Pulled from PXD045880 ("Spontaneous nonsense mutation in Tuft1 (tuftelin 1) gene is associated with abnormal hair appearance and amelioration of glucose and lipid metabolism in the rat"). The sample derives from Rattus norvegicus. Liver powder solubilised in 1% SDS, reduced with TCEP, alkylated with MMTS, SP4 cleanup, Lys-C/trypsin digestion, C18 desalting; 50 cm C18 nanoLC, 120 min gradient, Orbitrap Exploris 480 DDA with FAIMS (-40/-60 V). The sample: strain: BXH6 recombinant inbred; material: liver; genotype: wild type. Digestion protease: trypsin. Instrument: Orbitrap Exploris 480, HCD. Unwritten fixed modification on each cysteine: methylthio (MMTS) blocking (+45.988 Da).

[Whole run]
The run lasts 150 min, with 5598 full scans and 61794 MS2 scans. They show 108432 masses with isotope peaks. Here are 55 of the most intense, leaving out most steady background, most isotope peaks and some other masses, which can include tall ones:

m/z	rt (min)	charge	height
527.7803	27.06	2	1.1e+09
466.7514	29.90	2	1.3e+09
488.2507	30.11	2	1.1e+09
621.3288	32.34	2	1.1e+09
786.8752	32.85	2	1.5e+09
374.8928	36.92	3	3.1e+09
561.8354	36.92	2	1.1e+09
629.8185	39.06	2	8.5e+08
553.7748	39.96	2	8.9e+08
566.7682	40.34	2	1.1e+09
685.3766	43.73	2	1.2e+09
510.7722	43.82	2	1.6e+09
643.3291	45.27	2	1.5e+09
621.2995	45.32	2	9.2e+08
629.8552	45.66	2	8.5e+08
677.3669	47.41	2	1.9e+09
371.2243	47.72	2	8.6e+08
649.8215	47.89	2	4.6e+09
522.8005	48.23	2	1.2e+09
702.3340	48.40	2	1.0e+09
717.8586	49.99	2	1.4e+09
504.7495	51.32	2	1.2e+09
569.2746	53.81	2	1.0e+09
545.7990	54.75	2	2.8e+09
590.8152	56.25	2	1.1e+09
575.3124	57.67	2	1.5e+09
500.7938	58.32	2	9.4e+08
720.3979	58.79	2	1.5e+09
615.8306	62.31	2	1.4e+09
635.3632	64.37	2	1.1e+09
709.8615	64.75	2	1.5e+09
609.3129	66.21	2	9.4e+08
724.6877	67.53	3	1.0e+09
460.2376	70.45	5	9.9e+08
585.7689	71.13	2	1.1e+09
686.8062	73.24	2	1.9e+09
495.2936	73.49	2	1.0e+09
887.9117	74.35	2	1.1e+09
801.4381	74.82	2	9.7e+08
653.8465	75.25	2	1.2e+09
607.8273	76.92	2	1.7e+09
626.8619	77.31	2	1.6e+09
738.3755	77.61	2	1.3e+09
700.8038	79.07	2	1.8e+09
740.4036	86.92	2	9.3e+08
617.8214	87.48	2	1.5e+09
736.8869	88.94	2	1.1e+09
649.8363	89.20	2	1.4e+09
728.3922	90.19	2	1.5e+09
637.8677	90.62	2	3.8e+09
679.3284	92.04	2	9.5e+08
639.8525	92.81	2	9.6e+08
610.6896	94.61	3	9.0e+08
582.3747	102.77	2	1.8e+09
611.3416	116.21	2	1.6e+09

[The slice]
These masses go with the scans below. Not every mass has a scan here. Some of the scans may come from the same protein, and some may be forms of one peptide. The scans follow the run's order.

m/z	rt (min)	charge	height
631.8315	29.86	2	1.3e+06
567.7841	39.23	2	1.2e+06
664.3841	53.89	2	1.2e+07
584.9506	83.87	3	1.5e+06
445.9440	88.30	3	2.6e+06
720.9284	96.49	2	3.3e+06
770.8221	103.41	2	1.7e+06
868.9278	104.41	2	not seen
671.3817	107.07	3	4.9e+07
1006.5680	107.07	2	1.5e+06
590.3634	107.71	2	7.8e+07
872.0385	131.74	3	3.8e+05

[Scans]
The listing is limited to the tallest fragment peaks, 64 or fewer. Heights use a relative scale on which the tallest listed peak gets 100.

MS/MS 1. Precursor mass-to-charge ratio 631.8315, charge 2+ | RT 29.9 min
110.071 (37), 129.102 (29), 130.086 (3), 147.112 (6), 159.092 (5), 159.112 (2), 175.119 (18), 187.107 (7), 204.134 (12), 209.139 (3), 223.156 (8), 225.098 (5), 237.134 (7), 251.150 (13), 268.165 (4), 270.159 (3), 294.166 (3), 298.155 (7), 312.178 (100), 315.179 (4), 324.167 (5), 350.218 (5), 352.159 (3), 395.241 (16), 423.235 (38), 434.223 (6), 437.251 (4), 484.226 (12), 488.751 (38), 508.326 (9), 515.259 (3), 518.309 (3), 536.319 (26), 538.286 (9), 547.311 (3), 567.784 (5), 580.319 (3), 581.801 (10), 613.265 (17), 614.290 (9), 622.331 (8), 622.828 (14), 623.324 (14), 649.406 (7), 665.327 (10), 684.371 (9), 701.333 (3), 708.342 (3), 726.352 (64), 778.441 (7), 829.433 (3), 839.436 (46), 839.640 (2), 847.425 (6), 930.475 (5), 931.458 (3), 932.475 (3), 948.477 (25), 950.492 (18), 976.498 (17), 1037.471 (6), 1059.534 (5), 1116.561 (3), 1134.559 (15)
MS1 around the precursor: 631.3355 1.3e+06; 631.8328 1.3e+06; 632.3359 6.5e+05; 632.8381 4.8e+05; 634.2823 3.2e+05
Peak assignments: y1 147.112; y2 204.134; y4 434.223; y5 547.311; y6 684.371; y7 847.425; y8 948.477; y9 1134.559; y9++ 567.784; b2 315.179; b6 829.433; b7 930.475; b8 1059.534; b9 1116.561; y1-H2O 129.102; y1-NH3 130.086; y2-NH3 187.107; y8-NH3 931.458; b2-NH3 298.155; parent-H2O++ 622.828; parent-NH3++ 623.324; TYHL internal 515.259; immonium H 110.071; immonium W 159.092
Sequence: KWTYHLTEGK, secure
Source protein: Apolipoprotein M (Apom, P14630)

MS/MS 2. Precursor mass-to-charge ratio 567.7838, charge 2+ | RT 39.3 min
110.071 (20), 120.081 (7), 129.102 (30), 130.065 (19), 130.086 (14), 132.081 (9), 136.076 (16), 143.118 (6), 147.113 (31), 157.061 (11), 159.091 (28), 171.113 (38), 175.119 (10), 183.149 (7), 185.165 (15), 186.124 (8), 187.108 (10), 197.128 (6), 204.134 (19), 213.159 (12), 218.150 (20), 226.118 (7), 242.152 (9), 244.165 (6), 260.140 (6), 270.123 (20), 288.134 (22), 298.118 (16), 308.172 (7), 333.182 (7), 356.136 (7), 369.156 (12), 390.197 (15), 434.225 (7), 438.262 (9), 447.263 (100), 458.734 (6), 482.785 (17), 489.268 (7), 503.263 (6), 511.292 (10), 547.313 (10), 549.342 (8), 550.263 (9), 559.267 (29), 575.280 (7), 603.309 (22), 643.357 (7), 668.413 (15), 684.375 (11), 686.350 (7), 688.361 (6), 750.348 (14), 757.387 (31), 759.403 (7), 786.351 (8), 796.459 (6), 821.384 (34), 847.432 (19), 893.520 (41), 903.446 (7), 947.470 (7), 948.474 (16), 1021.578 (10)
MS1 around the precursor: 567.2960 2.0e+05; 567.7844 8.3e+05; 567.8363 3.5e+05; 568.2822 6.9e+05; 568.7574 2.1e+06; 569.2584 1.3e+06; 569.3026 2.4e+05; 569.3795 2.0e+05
Compared with scan 1, the neutral mass is about 128.10 Da lighter. Recurring here: scan 1's y1, y2, y4, y5, y7 and y8.
Peak assignments: y1 147.113; y2 204.134; y4 434.225; y5 547.313; y7 847.432; y8 948.474; b2 288.134; y1-H2O 129.102; y1-NH3 130.086; y2-H2O 186.124; y2-NH3 187.108; b2-H2O 270.123; a2 260.140; parent-NH3++ 559.267; immonium H 110.071; immonium Y 136.076; immonium W 159.091
Sequence: WTYHLTEGK, secure
Source protein: Apolipoprotein M (Apom, P14630)
Another precursor seems to contribute: LGAPQTHLGLK (2+), giving b2 171.113; b3 242.152; y6 668.413; y8 893.520; y10 1021.578

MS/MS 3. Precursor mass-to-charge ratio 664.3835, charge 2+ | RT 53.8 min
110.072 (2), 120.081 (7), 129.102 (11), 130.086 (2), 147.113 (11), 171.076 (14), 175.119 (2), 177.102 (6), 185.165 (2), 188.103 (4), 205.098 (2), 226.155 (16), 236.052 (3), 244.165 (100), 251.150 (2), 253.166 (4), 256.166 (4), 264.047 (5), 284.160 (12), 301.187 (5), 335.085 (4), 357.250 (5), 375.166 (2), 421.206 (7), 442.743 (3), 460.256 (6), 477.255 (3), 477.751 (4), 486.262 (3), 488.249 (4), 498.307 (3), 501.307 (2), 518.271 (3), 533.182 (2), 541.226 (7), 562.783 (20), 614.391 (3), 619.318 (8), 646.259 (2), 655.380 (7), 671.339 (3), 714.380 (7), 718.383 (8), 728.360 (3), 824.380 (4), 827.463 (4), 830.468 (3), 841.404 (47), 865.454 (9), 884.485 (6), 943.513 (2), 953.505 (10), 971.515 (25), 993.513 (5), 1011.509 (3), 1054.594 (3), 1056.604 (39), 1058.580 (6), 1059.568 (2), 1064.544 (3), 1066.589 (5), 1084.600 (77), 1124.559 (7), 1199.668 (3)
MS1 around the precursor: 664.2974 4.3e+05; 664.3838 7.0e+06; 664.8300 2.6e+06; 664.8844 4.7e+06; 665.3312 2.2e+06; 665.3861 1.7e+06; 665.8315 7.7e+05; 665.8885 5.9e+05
Peak assignments: y1 147.113; y2 244.165; y3 357.250; y5 501.307; y6 614.391; y8 830.468; y10 1058.580; b4 498.307; b6 714.380; b7 827.463; b8 884.485; b8++ 442.743; b9 971.515; b9++ 486.262; b10 1084.600; y1-H2O 129.102; y1-NH3 130.086; y2-H2O 226.155; b2-NH3 253.166; b9-H2O 953.505; b9-H2O++ 477.255; b9-NH3++ 477.751; b10-H2O 1066.589; a10 1056.604; parent-H2O++ 655.380
Sequence: LRVESELGSLPK, secure
Source protein: Peroxisomal membrane protein 2 (Pxmp2, G3V9N2)
Another precursor seems to contribute: NCAQFVTGSQAR (2+), giving y1 175.119; b2 264.047; b3 335.085; y5 518.271; y6 619.318; y7 718.383; y8 865.454; y9 993.513; y10 1064.544

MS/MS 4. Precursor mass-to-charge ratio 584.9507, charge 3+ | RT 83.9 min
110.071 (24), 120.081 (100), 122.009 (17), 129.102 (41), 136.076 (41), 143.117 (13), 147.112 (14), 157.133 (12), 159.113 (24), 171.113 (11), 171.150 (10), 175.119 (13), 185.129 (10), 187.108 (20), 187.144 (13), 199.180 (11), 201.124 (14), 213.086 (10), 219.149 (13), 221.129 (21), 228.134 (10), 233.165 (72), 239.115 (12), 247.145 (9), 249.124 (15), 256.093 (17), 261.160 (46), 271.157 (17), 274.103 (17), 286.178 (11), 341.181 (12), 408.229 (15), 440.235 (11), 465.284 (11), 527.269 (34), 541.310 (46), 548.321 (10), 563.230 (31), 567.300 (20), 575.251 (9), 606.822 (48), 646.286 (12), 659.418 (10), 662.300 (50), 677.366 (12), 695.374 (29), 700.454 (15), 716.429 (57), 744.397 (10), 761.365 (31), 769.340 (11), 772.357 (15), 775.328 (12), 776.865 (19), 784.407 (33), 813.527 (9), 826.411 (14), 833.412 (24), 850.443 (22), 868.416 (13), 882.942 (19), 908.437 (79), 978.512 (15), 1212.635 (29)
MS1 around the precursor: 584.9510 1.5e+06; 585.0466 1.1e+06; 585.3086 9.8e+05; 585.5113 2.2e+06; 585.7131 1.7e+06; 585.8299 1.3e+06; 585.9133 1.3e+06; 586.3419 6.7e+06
Peak assignments: y1 147.112; y7 716.429; y9 978.512; b2 228.134; b5 575.251; b6 646.286; b7 775.328; y1-H2O 129.102
Sequence: QVAEM[+15.9949]AECIGSALIQK, probable
Source protein: Long-chain-fatty-acid--CoA ligase 1 (Acsl1, P18163)

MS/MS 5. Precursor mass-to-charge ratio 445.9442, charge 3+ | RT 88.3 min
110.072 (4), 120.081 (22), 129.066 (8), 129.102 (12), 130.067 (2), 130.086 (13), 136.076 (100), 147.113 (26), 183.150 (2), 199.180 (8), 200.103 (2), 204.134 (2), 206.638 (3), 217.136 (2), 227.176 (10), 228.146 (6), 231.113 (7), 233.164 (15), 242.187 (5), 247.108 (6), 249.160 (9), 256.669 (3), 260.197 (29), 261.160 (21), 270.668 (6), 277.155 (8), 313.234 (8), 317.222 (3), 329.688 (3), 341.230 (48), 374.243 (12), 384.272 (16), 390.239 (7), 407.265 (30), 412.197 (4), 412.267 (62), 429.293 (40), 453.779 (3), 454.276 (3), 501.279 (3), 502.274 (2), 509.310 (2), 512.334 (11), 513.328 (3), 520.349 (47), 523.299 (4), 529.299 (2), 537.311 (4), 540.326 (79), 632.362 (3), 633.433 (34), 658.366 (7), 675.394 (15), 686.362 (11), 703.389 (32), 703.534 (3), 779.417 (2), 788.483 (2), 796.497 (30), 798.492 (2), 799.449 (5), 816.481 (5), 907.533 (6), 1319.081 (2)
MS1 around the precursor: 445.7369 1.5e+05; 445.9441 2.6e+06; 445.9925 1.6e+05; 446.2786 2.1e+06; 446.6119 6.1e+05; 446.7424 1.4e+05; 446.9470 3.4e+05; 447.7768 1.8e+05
Peak assignments: y1 147.113; y2 260.197; y3 407.265; y3++ 204.134; y4 520.349; y5 633.433; y5++ 317.222; y6 796.497; b2 228.146; b3 341.230; b4 412.267; b4++ 206.638; b5 540.326; b5++ 270.668; b6 703.389; b7 816.481; y1-H2O 129.102; y1-NH3 130.086; y2-H2O 242.187; y3-NH3 390.239; y7-NH3 907.533; b5-NH3 523.299; b6-NH3 686.362; b7-NH3 799.449; a3 313.234; a4 384.272; a5 512.334; a6 675.394; a7 788.483; LL-CO internal 199.180; AQ internal 200.103; LL internal 227.176; LF-CO internal 233.164; YL-CO internal 249.160; LF internal 261.160; YL internal 277.155; LLF internal 374.243; YLLF internal 537.311; immonium F 120.081; immonium Y 136.076
Sequence: RALAQYLLFLK, secure
Source protein: Peroxisomal membrane protein 2 (Pxmp2, G3V9N2)

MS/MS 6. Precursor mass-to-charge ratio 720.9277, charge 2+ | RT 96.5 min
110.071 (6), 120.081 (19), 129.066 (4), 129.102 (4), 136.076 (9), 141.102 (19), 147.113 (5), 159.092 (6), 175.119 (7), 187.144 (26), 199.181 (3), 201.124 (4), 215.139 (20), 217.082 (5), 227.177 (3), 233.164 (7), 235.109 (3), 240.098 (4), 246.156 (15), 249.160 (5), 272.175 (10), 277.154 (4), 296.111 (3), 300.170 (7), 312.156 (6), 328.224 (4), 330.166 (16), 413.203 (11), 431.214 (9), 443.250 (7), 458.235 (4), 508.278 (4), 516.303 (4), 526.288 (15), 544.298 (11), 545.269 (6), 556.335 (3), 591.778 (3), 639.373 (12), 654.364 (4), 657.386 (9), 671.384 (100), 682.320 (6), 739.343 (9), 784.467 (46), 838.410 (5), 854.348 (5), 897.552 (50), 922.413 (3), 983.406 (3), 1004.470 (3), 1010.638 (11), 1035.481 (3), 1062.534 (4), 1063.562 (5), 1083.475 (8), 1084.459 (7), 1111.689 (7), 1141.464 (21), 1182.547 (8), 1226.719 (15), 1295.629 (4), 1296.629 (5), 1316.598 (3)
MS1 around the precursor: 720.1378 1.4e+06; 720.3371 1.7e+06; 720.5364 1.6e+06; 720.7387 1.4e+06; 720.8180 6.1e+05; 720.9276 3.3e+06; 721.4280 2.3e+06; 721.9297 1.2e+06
Peak assignments: y1 175.119; y6 671.384; y7 784.467; y8 897.552; y9 1010.638; y10 1111.689; y11 1226.719; b2 215.139; b3 330.166; b4 431.214; b5 544.298; b6 657.386; y6-NH3 654.364; b3-H2O 312.156; b4-H2O 413.203; b5-H2O 526.288; b6-H2O 639.373; a2 187.144; a5 516.303; LL-CO internal 199.181; DT internal 217.082; LL internal 227.177; TLL internal 328.224; LDTL internal 443.250
Sequence: TLDTLLLPTANIR, secure
Source protein: IQ motif containing GTPase activating protein 2 (Iqgap2, A0A8I6AM38)

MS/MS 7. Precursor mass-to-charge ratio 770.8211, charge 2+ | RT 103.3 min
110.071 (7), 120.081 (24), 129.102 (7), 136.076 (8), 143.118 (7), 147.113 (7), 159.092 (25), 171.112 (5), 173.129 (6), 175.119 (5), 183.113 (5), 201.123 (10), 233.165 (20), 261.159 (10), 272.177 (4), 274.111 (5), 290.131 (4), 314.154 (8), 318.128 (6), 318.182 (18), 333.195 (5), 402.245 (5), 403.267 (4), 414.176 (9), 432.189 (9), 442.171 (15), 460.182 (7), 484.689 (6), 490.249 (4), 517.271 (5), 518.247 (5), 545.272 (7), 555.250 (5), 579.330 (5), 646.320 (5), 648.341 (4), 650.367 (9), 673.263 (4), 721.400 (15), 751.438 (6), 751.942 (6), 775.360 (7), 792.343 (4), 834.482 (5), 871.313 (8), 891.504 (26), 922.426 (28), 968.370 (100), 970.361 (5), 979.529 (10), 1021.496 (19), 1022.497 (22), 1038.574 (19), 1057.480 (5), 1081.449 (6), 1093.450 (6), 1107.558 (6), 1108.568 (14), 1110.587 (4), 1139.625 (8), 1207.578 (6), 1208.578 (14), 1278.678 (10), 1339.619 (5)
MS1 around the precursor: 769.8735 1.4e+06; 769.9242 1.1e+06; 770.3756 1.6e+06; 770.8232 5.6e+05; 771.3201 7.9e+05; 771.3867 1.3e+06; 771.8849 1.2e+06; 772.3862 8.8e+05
Peak assignments: y1 147.113; y7 871.313; y8 968.370; y8++ 484.689; y9 1081.449; b4 460.182; y1-H2O 129.102; b4-H2O 442.171; b5-H2O 555.250; a4 432.189; PPESCL internal 673.263; immonium W 159.092
Sequence: EGSWIPPESCLCK, probable
Source protein: IQ motif containing GTPase activating protein 2 (Iqgap2, A0A8I6AM38)
Another precursor seems to contribute: VTMWVFEEDIGGR (2+), giving y1 175.119; b2 201.123; y4 402.245; y5 517.271; y7 775.360; y8 922.426; y9 1021.496; y10 1207.578

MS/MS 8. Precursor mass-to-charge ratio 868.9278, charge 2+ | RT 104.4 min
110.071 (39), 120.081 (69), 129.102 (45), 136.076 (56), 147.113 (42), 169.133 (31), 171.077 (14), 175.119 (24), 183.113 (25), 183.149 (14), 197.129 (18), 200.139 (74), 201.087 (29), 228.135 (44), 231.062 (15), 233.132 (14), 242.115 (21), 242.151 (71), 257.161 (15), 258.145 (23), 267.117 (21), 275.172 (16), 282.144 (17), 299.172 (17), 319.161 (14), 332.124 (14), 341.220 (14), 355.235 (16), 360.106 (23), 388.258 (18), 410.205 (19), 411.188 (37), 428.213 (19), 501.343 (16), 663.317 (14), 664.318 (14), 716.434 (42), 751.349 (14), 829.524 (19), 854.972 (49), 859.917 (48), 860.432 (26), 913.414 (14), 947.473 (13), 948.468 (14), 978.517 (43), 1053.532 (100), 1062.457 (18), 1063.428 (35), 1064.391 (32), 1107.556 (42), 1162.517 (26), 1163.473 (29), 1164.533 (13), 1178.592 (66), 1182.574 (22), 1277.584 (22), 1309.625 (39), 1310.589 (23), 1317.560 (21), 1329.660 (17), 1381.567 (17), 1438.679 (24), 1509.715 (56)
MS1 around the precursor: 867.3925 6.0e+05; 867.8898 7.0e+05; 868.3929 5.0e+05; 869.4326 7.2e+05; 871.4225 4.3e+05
Against scan 4, this peptide measures about 15.99 Da lighter. Recurring here: that scan's b2, y1, y7 and y9.
Peak assignments: y1 147.113; y2 275.172; y3 388.258; y4 501.343; y7 716.434; y8 829.524; y9 978.517; y10 1107.556; y11 1178.592; y12 1309.625; y13 1438.679; y14 1509.715; b2 228.135; b3 299.172; b4 428.213; y1-H2O 129.102; y2-H2O 257.161; y2-NH3 258.145; b3-NH3 282.144; b4-H2O 410.205; b4-NH3 411.188; a2 200.139; parent-H2O++ 859.917; LIQ internal 355.235
Sequence: QVAEMAECIGSALIQK, secure
Source protein: Long-chain-fatty-acid--CoA ligase 1 (Acsl1, P18163)

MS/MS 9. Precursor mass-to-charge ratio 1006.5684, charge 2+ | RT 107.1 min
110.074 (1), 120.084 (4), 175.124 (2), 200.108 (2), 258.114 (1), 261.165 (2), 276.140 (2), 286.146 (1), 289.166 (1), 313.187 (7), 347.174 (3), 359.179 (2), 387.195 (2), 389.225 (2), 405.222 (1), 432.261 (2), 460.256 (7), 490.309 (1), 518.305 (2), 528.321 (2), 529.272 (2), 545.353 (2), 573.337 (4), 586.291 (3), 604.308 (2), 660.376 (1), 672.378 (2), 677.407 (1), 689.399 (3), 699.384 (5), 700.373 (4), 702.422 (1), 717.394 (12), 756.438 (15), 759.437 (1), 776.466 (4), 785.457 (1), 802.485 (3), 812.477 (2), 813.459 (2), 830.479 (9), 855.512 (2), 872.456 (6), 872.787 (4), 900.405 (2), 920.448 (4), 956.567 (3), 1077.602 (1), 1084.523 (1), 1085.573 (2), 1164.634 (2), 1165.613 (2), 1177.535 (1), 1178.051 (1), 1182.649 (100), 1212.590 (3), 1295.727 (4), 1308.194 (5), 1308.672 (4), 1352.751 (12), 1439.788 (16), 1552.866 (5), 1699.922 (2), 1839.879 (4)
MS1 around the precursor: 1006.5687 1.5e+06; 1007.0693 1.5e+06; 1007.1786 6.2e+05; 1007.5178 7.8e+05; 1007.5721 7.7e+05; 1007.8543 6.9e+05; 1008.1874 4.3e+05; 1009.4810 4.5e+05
Peak assignments: y2 289.166; y7 756.438; y8 855.512; y9 956.567; y11 1182.649; y12 1295.727; y13 1352.751; y14 1439.788; y15 1552.866; y16 1699.922; b3 313.187; b4 460.256; b5 573.337; b6 660.376; b7 717.394; b8 830.479; y5-NH3 529.272; y11-H2O 1164.634; y11-NH3 1165.613; b7-H2O 699.384; b7-NH3 700.373; b8-H2O 812.477; b8-NH3 813.459; a4 432.261; a7 689.399; a8 802.485; AQF internal 347.174
Sequence: IAQFLSGIPETVPLSAVNR, secure
Source protein: 3-ketoacyl-CoA thiolase A, peroxisomal (Acaa1a, P21775) (or a close relative)

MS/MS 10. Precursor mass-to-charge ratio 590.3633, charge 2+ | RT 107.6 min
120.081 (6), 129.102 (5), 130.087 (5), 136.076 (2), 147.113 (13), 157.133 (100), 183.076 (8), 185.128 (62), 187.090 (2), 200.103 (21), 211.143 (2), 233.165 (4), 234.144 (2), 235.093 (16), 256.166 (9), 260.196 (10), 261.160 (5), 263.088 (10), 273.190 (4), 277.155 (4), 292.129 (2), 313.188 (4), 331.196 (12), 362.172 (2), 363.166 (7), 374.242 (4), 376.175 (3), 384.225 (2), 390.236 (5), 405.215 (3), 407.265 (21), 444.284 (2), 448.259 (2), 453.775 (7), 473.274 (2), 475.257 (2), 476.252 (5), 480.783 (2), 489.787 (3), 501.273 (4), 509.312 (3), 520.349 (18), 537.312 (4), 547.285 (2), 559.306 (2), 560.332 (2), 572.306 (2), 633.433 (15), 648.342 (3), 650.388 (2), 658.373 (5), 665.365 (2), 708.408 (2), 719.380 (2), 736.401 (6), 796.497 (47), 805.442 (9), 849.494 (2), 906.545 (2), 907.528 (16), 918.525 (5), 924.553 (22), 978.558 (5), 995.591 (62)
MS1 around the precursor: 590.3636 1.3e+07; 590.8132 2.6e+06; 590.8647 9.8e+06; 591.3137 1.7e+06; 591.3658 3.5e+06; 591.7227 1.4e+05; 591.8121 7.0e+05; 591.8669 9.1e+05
Against scan 5, the neutral mass is about 156.10 Da lighter. The peaks in common include scan 5's y1, y2, y3, y4, y5 and y6. Moved by the same mass: that scan's b3 to 185.128 (b2 here), b4 to 256.166 (b3 here), b5 to 384.225 (b4 here), b6 to 547.285 (b5 here).
Peak assignments: y1 147.113; y2 260.196; y3 407.265; y4 520.349; y5 633.433; y6 796.497; y7 924.553; y8 995.591; b2 185.128; b3 256.166; b4 384.225; b5 547.285; y1-H2O 129.102; y1-NH3 130.087; y3-NH3 390.236; y7-NH3 907.528; y8-NH3 978.558; y8-NH3++ 489.787; a2 157.133; AQ internal 200.103; LF-CO internal 233.165; LF internal 261.160; YL internal 277.155; QY internal 292.129; LAQ internal 313.188; AQY internal 363.166; LLF internal 374.242; QYL internal 405.215; LAQY internal 476.252; immonium F 120.081; immonium Y 136.076
Sequence: ALAQYLLFLK, secure
Source protein: Peroxisomal membrane protein 2 (Pxmp2, G3V9N2)
Another precursor seems to contribute: CLLFVDIPSK (2+), giving y2 234.144; b2 263.088; y3 331.196; b3 376.175; y4 444.284; y5 559.306; y6 658.373; y7 805.442; y8 918.525

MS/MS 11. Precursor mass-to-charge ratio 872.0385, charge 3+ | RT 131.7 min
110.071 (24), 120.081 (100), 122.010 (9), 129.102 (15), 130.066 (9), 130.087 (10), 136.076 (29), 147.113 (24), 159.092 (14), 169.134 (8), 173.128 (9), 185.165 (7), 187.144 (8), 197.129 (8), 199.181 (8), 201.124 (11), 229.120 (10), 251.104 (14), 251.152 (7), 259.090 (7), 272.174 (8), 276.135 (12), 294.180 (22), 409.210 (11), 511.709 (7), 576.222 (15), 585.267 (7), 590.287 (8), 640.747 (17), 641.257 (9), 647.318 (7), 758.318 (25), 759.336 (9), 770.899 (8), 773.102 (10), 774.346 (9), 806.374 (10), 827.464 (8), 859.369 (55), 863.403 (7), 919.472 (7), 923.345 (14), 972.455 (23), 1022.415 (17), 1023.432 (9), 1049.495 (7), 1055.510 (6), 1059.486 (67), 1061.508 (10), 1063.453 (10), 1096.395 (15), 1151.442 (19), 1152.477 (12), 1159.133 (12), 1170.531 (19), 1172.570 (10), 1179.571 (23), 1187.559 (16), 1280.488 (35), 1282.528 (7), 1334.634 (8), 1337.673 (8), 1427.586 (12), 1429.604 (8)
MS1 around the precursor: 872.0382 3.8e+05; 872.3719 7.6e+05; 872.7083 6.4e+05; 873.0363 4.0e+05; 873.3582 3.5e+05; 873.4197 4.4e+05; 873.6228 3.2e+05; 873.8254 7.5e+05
Peak assignments: y1 147.113; y2 294.180; y3 409.210; y6 758.318; y7 859.369; y8 972.455; y9 1059.486; y10 1187.559; y11 1334.634; b7 774.346; b8 923.345; b9 1022.415; b9++ 511.709; b10 1151.442; b10++ 576.222; b11 1280.488; b11++ 640.747; b12 1427.586; y1-H2O 129.102; y1-NH3 130.087; y10-NH3 1170.531; y10-H2O++ 585.267; SL-CO internal 173.128; SL internal 201.124; VE internal 229.120; FQ internal 276.135; immonium H 110.071; immonium F 120.081
Sequence: SPHPPEECVEEFQSLTSCLDFK, secure
Source protein: Apolipoprotein M (Apom, P14630)

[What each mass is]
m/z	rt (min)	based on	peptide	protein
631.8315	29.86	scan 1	KWTYHLTEGK	Apom
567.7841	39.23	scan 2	WTYHLTEGK	Apom
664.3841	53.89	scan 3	LRVESELGSLPK	Pxmp2
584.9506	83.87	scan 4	QVAEM[+15.9949]AECIGSALIQK	Acsl1
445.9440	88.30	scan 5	RALAQYLLFLK	Pxmp2
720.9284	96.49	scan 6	TLDTLLLPTANIR	Iqgap2
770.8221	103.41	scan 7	EGSWIPPESCLCK	Iqgap2
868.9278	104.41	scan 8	QVAEMAECIGSALIQK	Acsl1
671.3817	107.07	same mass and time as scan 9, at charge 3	IAQFLSGIPETVPLSAVNR	Acaa1a (or a close relative)
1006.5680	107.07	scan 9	IAQFLSGIPETVPLSAVNR	Acaa1a (or a close relative)
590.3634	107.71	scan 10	ALAQYLLFLK	Pxmp2
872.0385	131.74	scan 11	SPHPPEECVEEFQSLTSCLDFK	Apom

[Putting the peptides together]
- Scans 1, 2 and 11: 3 peptides of Apolipoprotein M (Apom, P14630). These scans cover residues 99-108 and 152-173 of its 190 residues.
- Scans 3, 5 and 10: 3 peptides of Peroxisomal membrane protein 2 (Pxmp2, G3V9N2). These scans cover residues 8-30 of its 227 residues.
- Scans 6 and 7: 2 peptides of IQ motif containing GTPase activating protein 2 (Iqgap2, A0A8I6AM38). These scans cover residues 472-484 and 619-631 of its 1575 residues.